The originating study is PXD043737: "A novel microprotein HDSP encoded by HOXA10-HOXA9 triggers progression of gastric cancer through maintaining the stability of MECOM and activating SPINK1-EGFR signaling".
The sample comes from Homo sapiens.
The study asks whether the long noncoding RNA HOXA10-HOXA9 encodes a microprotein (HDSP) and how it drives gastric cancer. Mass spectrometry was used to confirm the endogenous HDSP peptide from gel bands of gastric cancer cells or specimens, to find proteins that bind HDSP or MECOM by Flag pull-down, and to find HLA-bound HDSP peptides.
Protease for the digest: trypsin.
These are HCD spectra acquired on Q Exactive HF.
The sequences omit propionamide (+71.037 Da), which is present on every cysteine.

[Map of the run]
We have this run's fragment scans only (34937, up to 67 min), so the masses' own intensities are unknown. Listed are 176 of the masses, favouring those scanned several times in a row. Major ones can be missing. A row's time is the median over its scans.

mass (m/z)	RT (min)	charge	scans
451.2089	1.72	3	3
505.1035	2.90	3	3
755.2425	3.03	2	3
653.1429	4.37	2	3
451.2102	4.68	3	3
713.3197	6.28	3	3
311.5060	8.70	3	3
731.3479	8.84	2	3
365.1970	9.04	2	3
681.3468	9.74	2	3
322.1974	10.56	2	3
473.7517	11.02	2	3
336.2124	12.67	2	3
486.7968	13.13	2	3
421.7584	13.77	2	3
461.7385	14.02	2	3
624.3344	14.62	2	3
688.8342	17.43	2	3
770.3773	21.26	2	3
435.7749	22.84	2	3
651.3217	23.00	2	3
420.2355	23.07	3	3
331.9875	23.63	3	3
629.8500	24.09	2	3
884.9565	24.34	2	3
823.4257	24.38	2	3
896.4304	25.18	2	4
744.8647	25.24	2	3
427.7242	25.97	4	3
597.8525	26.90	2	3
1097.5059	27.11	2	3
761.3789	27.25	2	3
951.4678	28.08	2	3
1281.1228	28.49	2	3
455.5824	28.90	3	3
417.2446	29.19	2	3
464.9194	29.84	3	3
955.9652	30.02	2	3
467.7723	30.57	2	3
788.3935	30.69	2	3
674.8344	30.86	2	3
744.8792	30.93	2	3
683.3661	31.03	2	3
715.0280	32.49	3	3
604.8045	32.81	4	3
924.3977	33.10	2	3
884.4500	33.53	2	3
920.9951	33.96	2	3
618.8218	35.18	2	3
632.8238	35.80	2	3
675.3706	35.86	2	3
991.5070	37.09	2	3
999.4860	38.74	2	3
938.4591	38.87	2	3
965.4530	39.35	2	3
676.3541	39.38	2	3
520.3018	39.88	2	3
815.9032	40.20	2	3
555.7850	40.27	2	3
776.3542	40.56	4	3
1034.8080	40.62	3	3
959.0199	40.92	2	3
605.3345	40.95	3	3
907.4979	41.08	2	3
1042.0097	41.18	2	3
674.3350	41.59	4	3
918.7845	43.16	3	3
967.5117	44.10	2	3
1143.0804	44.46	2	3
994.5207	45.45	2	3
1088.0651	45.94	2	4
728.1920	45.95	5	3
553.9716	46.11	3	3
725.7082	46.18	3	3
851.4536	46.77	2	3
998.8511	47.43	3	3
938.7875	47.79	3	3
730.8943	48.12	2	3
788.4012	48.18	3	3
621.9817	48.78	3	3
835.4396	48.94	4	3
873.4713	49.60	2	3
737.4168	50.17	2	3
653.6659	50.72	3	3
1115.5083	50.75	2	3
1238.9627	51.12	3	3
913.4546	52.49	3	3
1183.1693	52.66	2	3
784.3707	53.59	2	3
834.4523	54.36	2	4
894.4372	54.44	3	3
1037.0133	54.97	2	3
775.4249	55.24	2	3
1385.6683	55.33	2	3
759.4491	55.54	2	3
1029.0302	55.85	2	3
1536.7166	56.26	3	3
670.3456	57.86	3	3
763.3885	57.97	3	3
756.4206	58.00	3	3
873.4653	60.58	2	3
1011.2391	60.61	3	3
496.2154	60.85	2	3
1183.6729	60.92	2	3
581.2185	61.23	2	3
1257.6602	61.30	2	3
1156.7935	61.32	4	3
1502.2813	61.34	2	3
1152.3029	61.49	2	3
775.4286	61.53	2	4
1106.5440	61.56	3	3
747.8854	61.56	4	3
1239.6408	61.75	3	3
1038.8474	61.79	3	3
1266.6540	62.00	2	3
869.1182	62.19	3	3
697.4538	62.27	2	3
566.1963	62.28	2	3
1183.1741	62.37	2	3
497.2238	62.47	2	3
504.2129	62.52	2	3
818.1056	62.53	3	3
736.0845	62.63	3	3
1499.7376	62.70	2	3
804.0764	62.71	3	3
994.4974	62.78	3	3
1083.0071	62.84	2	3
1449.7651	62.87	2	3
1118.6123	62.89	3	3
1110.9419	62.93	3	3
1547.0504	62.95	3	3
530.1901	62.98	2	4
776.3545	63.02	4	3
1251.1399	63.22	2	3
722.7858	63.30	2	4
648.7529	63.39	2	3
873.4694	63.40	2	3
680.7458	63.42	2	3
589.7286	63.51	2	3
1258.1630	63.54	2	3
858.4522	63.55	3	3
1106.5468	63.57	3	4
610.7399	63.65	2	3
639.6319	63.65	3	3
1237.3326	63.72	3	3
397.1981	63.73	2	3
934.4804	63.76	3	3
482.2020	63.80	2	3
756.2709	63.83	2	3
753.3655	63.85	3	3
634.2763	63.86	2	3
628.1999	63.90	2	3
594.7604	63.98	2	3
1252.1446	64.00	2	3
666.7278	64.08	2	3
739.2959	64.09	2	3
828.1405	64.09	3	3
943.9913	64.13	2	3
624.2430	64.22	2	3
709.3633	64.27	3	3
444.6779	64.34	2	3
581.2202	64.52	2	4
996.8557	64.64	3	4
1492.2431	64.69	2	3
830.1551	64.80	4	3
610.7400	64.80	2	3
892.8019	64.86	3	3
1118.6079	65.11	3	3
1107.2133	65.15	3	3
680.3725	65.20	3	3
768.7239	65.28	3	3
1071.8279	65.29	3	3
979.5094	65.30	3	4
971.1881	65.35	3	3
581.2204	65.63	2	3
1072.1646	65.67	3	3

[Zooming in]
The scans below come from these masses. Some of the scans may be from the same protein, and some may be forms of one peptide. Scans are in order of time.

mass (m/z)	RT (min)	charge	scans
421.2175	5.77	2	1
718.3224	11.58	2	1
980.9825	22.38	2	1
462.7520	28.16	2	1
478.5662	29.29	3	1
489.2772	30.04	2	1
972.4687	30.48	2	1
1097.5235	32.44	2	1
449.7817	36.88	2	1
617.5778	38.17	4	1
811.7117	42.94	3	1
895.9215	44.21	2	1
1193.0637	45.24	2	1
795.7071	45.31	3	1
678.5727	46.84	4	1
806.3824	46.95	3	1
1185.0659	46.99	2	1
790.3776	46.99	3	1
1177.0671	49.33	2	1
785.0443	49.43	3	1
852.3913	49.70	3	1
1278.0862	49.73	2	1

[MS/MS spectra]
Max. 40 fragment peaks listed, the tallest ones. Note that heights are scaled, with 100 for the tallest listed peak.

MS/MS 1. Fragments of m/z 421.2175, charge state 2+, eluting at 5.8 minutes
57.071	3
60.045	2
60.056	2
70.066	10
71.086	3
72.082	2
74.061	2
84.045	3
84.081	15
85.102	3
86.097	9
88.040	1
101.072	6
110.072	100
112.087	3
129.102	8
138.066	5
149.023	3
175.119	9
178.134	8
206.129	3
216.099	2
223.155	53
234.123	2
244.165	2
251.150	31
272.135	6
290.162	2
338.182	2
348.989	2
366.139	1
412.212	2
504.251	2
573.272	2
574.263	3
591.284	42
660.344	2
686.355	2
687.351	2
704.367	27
Candidate: HLSSQNR (98%)
Assigned peaks:
60.045 Imm-S
84.045 Imm-Q-NH3
86.097 Imm-L/I
101.072 Imm-Q
110.072 Imm-H
112.087 Imm-R-NH3
175.119 y1
216.099 internal SQ
223.155 a2
251.150 b2
272.135 y2-NH3
338.182 b3
412.212 precursor-H2O 2+
504.251 y4
573.272 y5-H2O
574.263 y5-NH3
591.284 y5
686.355 y6-H2O
704.367 y6

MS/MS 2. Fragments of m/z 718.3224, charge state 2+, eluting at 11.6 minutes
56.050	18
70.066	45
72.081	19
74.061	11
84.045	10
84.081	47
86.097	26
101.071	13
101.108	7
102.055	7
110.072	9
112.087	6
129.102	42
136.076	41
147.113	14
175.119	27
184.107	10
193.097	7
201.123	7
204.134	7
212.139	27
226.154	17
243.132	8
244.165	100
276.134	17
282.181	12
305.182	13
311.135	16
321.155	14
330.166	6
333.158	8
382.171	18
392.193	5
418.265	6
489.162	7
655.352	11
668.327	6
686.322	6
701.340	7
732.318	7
Candidate: M[+15.9949]KGLEEPEM[+15.9949]DPK (90%)
Assigned peaks:
70.066 Imm-P
84.045 Imm-E-H2O
84.081 Imm-K-NH3
86.097 Imm-L/I
101.108 Imm-K
102.055 Imm-E
129.102 y1-H2O
147.113 y1
212.139 b2-CH4SO
226.154 y2-H2O
244.165 y2
276.134 b2
333.158 b3
489.162 internal PEM[+15.9949]D
668.327 y6-CH4SO
686.322 b6-H2O
732.318 y6

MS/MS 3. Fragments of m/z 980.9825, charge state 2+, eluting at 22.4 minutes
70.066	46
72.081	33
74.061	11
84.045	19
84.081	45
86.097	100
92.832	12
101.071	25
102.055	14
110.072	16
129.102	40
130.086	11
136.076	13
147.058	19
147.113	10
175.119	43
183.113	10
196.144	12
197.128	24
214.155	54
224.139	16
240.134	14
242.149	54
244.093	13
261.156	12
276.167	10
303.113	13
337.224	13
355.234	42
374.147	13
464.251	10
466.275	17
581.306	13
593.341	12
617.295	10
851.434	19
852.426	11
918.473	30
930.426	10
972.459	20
Candidate: QLLCGAAIGTHEDDKYR (90%)
Assigned peaks:
74.061 Imm-T
84.045 Imm-E-H2O
84.081 Imm-K-NH3
86.097 Imm-L/I
101.071 a1
102.055 Imm-E
110.072 Imm-H
136.076 Imm-Y
175.119 y1
214.155 a2
224.139 b2-H2O
242.149 b2
303.113 internal CGA
337.224 b3-H2O
355.234 b3
374.147 internal CGAA
466.275 y3
581.306 y4
617.295 y10 2+
972.459 precursor-NH3 2+

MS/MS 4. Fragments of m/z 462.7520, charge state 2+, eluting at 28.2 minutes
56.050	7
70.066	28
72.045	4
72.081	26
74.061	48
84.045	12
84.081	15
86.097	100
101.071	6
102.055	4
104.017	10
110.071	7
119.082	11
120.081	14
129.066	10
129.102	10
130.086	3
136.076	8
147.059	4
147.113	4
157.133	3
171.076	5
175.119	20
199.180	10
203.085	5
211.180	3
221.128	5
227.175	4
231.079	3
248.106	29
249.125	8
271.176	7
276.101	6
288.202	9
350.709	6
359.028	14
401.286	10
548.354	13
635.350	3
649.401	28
Candidate: TCTFILR (99%)
Assigned peaks:
74.061 a1
86.097 Imm-L/I
120.081 Imm-F
175.119 y1
199.180 internal IL-CO
221.128 internal TF-CO
227.175 internal IL
248.106 a2
249.125 internal TF
271.176 y2-NH3
276.101 b2
288.202 y2
401.286 y3
548.354 y4
649.401 y5

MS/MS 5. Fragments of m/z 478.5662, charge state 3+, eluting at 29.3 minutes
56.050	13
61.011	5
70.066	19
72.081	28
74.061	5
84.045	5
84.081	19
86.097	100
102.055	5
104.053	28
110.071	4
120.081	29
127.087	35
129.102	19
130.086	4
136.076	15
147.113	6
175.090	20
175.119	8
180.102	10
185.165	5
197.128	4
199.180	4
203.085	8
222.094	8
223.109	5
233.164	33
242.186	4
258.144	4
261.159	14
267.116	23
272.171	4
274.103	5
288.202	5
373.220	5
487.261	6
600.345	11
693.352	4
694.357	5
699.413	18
Candidate: AMMYSGELKFEK (60%) or something else (40%)
Assigned peaks:
74.061 y1 2+
84.045 Imm-E-H2O
84.081 Imm-K-NH3
86.097 Imm-L/I
102.055 Imm-E
104.053 Imm-M
120.081 Imm-F
129.102 y1-H2O
130.086 y1-NH3
136.076 Imm-Y
147.113 y1
175.090 a2
203.085 b2
258.144 y2-H2O
274.103 internal SGE

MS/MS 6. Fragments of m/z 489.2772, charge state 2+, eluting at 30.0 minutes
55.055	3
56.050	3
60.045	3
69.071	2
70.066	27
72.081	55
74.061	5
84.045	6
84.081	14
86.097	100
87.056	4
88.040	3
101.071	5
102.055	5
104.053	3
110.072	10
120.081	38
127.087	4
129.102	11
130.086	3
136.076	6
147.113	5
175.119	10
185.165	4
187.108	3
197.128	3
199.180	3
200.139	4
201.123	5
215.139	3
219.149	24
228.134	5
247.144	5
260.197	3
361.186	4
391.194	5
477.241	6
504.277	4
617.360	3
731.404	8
Candidate: FVNLISER (99%)
Assigned peaks:
60.045 Imm-S
72.081 Imm-V
84.045 Imm-E-H2O
86.097 Imm-L/I
87.056 Imm-N
102.055 Imm-E
120.081 Imm-F
175.119 y1
200.139 internal NL-CO
201.123 internal IS
219.149 a2
228.134 internal NL
247.144 b2
361.186 b3
391.194 y3
504.277 y4
617.360 y5
731.404 y6

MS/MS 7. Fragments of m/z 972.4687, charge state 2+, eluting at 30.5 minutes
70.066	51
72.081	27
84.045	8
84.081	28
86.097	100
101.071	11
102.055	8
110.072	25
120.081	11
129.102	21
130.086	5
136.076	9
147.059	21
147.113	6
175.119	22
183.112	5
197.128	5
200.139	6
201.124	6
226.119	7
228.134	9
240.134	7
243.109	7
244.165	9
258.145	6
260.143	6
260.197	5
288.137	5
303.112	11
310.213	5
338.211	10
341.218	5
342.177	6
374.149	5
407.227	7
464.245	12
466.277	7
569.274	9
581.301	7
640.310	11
Compared with scan 3, the neutral mass is about 17.03 Da lighter. Recurring here: scan 3's y1, y3 and y4. Shifted by that mass: that scan's b3 to 338.211.
Candidate: [-17.0265]-QLLCGAAIGTHEDDKYR (90%)
Assigned peaks:
84.045 a1
84.081 Imm-K-NH3
86.097 Imm-L/I
101.071 Imm-Q
102.055 Imm-E
110.072 Imm-H
136.076 Imm-Y
175.119 y1
197.128 a2
260.143 internal LC-CO
288.137 internal LC
303.112 internal CGA
310.213 a3
338.211 b3
374.149 internal CGAA
466.277 y3
569.274 b5
581.301 y4
640.310 b6

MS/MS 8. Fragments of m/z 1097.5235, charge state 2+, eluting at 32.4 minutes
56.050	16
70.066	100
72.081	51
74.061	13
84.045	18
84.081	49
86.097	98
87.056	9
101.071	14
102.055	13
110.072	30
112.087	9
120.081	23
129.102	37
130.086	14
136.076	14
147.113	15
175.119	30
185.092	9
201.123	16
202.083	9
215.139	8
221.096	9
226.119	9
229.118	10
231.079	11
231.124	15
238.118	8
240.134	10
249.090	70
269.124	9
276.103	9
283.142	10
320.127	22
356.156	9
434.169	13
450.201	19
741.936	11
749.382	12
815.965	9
Candidate: M[+15.9949]TANSVLEPGNSEVSLVCEK (90%)
Assigned peaks:
70.066 Imm-P
72.081 Imm-V
74.061 Imm-T
84.045 Imm-E-H2O
84.081 Imm-K-NH3
86.097 Imm-L/I
87.056 Imm-N
102.055 Imm-E
129.102 y1-H2O
130.086 y1-NH3
147.113 y1
185.092 b2-CH4SO
201.123 internal SL
202.083 internal NS
221.096 a2
229.118 internal EV
231.079 b2-H2O
249.090 b2
269.124 internal PGN
320.127 b3
356.156 internal PGNS
434.169 b4
450.201 y3
749.382 y6

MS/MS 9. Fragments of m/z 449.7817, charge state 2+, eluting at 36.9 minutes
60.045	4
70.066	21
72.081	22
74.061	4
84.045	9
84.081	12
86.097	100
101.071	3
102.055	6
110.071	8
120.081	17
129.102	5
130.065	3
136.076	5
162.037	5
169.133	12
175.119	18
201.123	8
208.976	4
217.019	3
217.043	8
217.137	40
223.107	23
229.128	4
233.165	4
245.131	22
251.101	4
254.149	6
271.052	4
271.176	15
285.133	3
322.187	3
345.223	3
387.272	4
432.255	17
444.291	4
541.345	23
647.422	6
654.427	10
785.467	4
Candidate: IMLPGVLR (99%)
Assigned peaks:
70.066 Imm-P
72.081 Imm-V
86.097 Imm-L/I
175.119 y1
217.137 a2
245.131 b2
254.149 internal PGV
271.176 y5 2+
387.272 y3
444.291 y4
541.345 y5
654.427 y6
785.467 y7

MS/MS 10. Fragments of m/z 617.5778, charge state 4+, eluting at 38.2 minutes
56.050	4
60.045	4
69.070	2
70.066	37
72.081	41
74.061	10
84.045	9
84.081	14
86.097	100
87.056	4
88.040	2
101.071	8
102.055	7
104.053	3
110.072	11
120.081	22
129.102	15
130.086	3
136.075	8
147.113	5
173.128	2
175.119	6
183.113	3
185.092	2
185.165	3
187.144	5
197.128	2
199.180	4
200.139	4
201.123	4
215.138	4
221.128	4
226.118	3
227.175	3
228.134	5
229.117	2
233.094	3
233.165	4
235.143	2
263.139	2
Candidate: not identified

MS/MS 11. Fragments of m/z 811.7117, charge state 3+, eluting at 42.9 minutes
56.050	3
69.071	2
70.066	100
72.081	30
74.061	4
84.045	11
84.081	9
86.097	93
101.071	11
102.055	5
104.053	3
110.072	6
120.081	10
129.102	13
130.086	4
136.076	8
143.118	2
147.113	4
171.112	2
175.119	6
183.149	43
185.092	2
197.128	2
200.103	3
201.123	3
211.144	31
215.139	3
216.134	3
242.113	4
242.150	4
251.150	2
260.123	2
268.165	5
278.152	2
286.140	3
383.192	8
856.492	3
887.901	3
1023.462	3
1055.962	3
Candidate: LPIGDVATQYFADRDM[+15.9949]FCAGR (60%) or something else (40%)
Assigned peaks:
70.066 Imm-P
72.081 Imm-V
74.061 Imm-T
84.045 Imm-Q-NH3
86.097 Imm-L/I
101.071 Imm-Q
104.053 Imm-M
120.081 Imm-F
136.076 Imm-Y
143.118 internal IG-CO
171.112 internal IG
175.119 y1
183.149 a2
211.144 b2
268.165 internal PIG
286.140 internal IGD
383.192 internal PIGD

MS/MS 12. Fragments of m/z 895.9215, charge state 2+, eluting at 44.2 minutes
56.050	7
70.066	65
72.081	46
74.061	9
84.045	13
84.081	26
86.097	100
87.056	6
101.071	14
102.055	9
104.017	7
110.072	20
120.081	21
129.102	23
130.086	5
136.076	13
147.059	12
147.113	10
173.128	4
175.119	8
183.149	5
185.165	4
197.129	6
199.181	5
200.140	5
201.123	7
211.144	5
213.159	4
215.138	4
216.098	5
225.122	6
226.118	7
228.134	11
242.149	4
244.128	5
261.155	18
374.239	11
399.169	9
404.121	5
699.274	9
Candidate: [-17.0265]-QLCDNAGFDATNILNK (90%)
Assigned peaks:
74.061 Imm-T
84.045 a1
84.081 Imm-K-NH3
86.097 Imm-L/I
87.056 Imm-N
101.071 Imm-Q
120.081 Imm-F
129.102 y1-H2O
130.086 y1-NH3
147.113 y1
197.129 a2
225.122 b2
244.128 y2-NH3
261.155 y2
374.239 y3
399.169 b3
404.121 internal CDN
699.274 b6

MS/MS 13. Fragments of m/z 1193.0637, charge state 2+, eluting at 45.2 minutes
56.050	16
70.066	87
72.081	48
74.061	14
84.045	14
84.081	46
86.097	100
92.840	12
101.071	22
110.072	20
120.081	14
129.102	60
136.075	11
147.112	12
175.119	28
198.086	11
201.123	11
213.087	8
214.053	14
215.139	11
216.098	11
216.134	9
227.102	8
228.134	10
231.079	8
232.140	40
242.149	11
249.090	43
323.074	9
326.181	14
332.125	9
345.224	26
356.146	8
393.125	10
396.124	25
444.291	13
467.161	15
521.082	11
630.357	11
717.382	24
Candidate: TM[+15.9949]M[+15.9949]ACGGSIQTSVNALSADVLGR (90%)
Assigned peaks:
72.081 Imm-V
74.061 a1
84.045 Imm-Q-NH3
86.097 Imm-L/I
101.071 Imm-Q
175.119 y1
201.123 internal SI
231.079 b2-H2O
232.140 y2
242.149 internal IQ
249.090 b2
332.125 b3-CH4SO
345.224 y3
393.125 internal M[+15.9949]AC
396.124 b3
444.291 y4
467.161 b4
630.357 y6
717.382 y7

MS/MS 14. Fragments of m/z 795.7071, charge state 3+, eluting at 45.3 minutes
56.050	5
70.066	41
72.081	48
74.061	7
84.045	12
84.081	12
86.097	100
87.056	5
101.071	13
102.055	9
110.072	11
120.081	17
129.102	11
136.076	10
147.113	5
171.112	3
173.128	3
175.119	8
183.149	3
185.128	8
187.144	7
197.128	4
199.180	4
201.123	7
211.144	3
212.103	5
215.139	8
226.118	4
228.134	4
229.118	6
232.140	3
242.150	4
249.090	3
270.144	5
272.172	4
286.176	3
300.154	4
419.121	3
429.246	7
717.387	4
The same neutral mass as scan 13, at another charge and at about the same time. Shared peaks include that scan's b2, y1, y2 and y7.
Candidate: TM[+15.9949]M[+15.9949]ACGGSIQTSVNALSADVLGR (60%) or something else (40%)
Assigned peaks:
72.081 Imm-V
74.061 a1
84.045 Imm-Q-NH3
86.097 Imm-L/I
87.056 Imm-N
101.071 Imm-Q
171.112 internal LG
173.128 internal SI-CO
175.119 y1
185.128 internal AL
201.123 internal SI
232.140 y2
242.150 internal IQ
249.090 b2
717.387 y7

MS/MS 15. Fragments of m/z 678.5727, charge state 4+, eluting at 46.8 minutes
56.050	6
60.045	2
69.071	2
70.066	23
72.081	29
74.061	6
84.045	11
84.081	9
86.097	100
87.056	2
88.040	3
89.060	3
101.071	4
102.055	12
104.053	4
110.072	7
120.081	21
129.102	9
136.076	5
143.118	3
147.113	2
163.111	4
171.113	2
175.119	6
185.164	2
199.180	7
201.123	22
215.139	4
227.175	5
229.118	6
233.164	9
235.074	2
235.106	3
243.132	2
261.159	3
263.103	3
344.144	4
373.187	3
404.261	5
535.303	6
Candidate: DIDFLKEEEHDCFLEEIMTKR (90%)
Assigned peaks:
74.061 Imm-T
84.045 Imm-E-H2O
84.081 Imm-K-NH3
86.097 Imm-L/I
88.040 a1
102.055 Imm-E
104.053 Imm-M
110.072 Imm-H
120.081 Imm-F
175.119 y1
201.123 a2
215.139 internal LE-CO
229.118 b2
233.164 internal FL-CO
235.106 internal DF-CO
243.132 internal LE
261.159 internal FL
263.103 internal DF
344.144 b3
404.261 y3
535.303 y4

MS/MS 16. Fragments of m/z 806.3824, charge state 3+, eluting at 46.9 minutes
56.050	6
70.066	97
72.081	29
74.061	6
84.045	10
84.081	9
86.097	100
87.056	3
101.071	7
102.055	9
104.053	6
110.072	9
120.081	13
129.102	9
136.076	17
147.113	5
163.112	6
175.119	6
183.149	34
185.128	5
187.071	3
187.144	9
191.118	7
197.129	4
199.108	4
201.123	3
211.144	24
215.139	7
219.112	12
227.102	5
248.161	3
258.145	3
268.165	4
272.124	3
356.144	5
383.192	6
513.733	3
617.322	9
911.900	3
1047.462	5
Candidate: LPIGDVATQYFADRDMFCAGR (90%)
Assigned peaks:
70.066 Imm-P
72.081 Imm-V
74.061 Imm-T
84.045 Imm-Q-NH3
86.097 Imm-L/I
101.071 Imm-Q
104.053 Imm-M
120.081 Imm-F
136.076 Imm-Y
175.119 y1
183.149 a2
187.071 internal AD
191.118 internal FA-CO
211.144 b2
219.112 internal FA
268.165 internal PIG
272.124 internal GDV
383.192 internal PIGD
513.733 y8 2+
911.900 y15 2+
1047.462 y18 2+

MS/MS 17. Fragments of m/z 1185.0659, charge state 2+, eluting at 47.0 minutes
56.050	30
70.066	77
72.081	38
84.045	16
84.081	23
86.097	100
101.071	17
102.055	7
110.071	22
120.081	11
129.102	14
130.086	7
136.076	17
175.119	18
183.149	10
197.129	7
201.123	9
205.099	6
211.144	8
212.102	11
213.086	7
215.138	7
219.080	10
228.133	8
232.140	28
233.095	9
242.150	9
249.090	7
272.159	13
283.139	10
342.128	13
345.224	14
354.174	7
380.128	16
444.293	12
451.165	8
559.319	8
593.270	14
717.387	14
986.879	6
Candidate: TMM[+15.9949]ACGGSIQTSVNALSADVLGR (45%) or TM[+15.9949]MACGGSIQTSVNALSADVLGR (40%)
Assigned peaks, assuming the first:
72.081 Imm-V
84.045 Imm-Q-NH3
86.097 Imm-L/I
101.071 Imm-Q
175.119 y1
201.123 internal SI
205.099 a2
219.080 internal M[+15.9949]A
232.140 y2
233.095 b2
242.150 internal IQ
272.159 internal ALS
345.224 y3
380.128 b3
444.293 y4
451.165 b4
559.319 y5
717.387 y7

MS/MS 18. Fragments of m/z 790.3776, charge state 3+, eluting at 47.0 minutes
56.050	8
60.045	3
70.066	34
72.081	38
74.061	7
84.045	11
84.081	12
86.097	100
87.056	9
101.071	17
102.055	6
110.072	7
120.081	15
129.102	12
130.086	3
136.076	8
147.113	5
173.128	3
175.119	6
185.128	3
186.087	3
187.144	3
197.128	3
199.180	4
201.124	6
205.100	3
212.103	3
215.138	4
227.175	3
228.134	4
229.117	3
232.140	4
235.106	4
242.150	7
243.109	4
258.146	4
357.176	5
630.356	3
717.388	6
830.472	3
Candidate: TMM[+15.9949]ACGGSIQTSVNALSADVLGR (35%) or TM[+15.9949]MACGGSIQTSVNALSADVLGR (25%) or something else (40%)
Assigned peaks, assuming the first:
60.045 Imm-S
72.081 Imm-V
74.061 a1
84.045 Imm-Q-NH3
86.097 Imm-L/I
87.056 Imm-N
101.071 Imm-Q
173.128 internal SI-CO
175.119 y1
185.128 internal AL
186.087 internal NA
201.124 internal SI
205.100 a2
232.140 y2
242.150 internal IQ
258.146 internal GSI
630.356 y6
717.388 y7
830.472 y8

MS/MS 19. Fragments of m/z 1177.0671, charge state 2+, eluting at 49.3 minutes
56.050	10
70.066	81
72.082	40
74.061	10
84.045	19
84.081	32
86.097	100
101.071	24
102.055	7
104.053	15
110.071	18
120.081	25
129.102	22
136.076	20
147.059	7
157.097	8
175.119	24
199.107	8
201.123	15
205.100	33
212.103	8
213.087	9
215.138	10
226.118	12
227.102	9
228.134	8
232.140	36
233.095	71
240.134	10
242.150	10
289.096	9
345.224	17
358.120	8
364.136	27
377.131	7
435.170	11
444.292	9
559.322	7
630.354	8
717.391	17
Relative to scan 13, this peptide measures about 31.99 Da lighter. Recurring here: scan 13's y1, y2, y3, y4, y6 and y7. Shifted by that mass: that scan's b3 to 364.136, b4 to 435.170.
Candidate: TMMACGGSIQTSVNALSADVLGR (90%)
Assigned peaks:
72.082 Imm-V
74.061 a1
84.045 Imm-Q-NH3
86.097 Imm-L/I
101.071 Imm-Q
104.053 Imm-M
175.119 y1
201.123 internal SI
205.100 a2
232.140 y2
233.095 b2
242.150 internal IQ
289.096 internal CGG
345.224 y3
364.136 b3
377.131 internal MAC
435.170 b4
444.292 y4
559.322 y5
630.354 y6
717.391 y7

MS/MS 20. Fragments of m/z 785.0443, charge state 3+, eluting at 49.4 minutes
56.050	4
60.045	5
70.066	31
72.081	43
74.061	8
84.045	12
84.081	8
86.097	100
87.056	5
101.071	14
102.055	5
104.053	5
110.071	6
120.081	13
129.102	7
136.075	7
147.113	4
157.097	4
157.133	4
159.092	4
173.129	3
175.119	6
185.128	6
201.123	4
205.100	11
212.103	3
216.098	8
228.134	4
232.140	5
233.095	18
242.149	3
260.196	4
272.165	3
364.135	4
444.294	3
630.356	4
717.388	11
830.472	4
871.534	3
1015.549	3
Same neutral mass as scan 19, in a different charge state and at about the same time. Recurring here: scan 19's b2, b3, y1, y2, y4, y6 and y7.
Candidate: TMMACGGSIQTSVNALSADVLGR (90%)
Assigned peaks:
60.045 Imm-S
72.081 Imm-V
74.061 a1
84.045 Imm-Q-NH3
86.097 Imm-L/I
87.056 Imm-N
101.071 Imm-Q
104.053 Imm-M
157.133 internal AL-CO
173.129 internal SI-CO
175.119 y1
185.128 internal AL
201.123 internal SI
205.100 a2
232.140 y2
233.095 b2
242.149 internal IQ
364.135 b3
444.294 y4
630.356 y6
717.388 y7
830.472 y8
1015.549 y10

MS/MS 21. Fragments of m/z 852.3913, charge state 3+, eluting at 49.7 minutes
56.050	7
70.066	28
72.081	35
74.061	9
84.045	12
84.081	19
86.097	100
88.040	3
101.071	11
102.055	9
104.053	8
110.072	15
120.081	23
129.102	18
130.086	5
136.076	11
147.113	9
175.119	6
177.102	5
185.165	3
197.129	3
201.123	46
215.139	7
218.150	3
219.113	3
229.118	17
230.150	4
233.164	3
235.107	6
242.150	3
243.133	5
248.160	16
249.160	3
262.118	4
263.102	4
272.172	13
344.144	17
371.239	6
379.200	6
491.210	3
Relative to scan 15, the neutral mass is about 156.11 Da lighter. The peaks in common include that scan's b2 and b3. Shifted by that mass: scan 15's y4 to 379.200 (y3 here).
Candidate: DIDFLKEEEHDCFLEEIMTK (90%)
Assigned peaks:
74.061 y1 2+
84.045 Imm-E-H2O
84.081 Imm-K-NH3
86.097 Imm-L/I
88.040 a1
102.055 Imm-E
104.053 Imm-M
110.072 Imm-H
120.081 Imm-F
129.102 y1-H2O
130.086 y1-NH3
147.113 y1
201.123 a2
215.139 internal LE-CO
229.118 b2
230.150 y2-H2O
235.107 internal DF-CO
243.133 internal LE
248.160 y2
263.102 internal DF
344.144 b3
379.200 y3
491.210 b4

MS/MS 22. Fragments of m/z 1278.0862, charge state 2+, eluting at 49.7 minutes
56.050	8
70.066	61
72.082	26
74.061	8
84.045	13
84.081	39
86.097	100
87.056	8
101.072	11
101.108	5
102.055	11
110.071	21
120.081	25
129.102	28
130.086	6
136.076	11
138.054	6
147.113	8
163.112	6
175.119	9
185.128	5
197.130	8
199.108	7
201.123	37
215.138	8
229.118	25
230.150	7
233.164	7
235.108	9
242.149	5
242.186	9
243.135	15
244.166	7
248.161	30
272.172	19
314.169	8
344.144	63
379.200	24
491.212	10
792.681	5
Same neutral mass as scan 21, in a different charge state and at about the same time. The peaks in common include that scan's b2, b3, b4, y1, y2 and y3.
Candidate: DIDFLKEEEHDCFLEEIMTK (90%)
Assigned peaks:
74.061 Imm-T
84.045 Imm-E-H2O
84.081 Imm-K-NH3
86.097 Imm-L/I
101.108 Imm-K
102.055 Imm-E
110.071 Imm-H
120.081 Imm-F
129.102 y1-H2O
130.086 y1-NH3
147.113 y1
201.123 a2
215.138 internal LE-CO
229.118 b2
230.150 y2-H2O
242.186 internal LK
243.135 internal LE
248.161 y2
344.144 b3
379.200 y3
491.212 b4

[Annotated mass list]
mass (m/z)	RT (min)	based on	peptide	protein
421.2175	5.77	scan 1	HLSSQNR	IMPDH2
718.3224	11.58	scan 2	M[+15.9949]KGLEEPEM[+15.9949]DPK	HNRNPUL2
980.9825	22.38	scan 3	QLLCGAAIGTHEDDKYR	IMPDH2
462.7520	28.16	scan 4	TCTFILR	CCT7
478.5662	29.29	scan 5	AMMYSGELKFEK (uncertain)	IMPDH2, if the peptide is right
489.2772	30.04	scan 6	FVNLISER	LAS1L
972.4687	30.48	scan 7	[-17.0265]-QLLCGAAIGTHEDDKYR	IMPDH2
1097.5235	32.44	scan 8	M[+15.9949]TANSVLEPGNSEVSLVCEK	RO60
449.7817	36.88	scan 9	IMLPGVLR	DKC1
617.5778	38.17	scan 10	unknown	-
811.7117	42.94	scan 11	LPIGDVATQYFADRDM[+15.9949]FCAGR (uncertain)	CCT7, if the peptide is right
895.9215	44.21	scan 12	[-17.0265]-QLCDNAGFDATNILNK	CCT7
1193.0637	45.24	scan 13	TM[+15.9949]M[+15.9949]ACGGSIQTSVNALSADVLGR	CCT7
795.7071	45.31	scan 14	TM[+15.9949]M[+15.9949]ACGGSIQTSVNALSADVLGR (uncertain)	CCT7, if the peptide is right
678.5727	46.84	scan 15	DIDFLKEEEHDCFLEEIMTKR	IMPDH2
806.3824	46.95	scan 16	LPIGDVATQYFADRDMFCAGR	CCT7
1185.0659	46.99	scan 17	TMM[+15.9949]ACGGSIQTSVNALSADVLGR (site uncertain)	CCT7
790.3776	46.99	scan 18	TMM[+15.9949]ACGGSIQTSVNALSADVLGR (only a guess)	CCT7, if the peptide is right
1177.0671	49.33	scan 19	TMMACGGSIQTSVNALSADVLGR	CCT7
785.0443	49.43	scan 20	TMMACGGSIQTSVNALSADVLGR	CCT7
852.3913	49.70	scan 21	DIDFLKEEEHDCFLEEIMTK	IMPDH2
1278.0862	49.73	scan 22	DIDFLKEEEHDCFLEEIMTK	IMPDH2

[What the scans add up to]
- Scans 1, 3, 7, 15, 21 and 22: 4 peptides of Inosine-5'-monophosphate dehydrogenase 2 (IMPDH2, P12268). These scans cover residues 162-182, 243-259 and 423-429 of its 514 residues. Scan 5 may belong here too.
- Scans 4, 12, 13, 16, 17, 19 and 20: 4 peptides of T-complex protein 1 subunit eta (CCT7, Q99832). These scans cover residues 293-313, 322-344, 369-375 and 448-463 of its 543 residues. Scans 11, 14 and 18 may belong here too.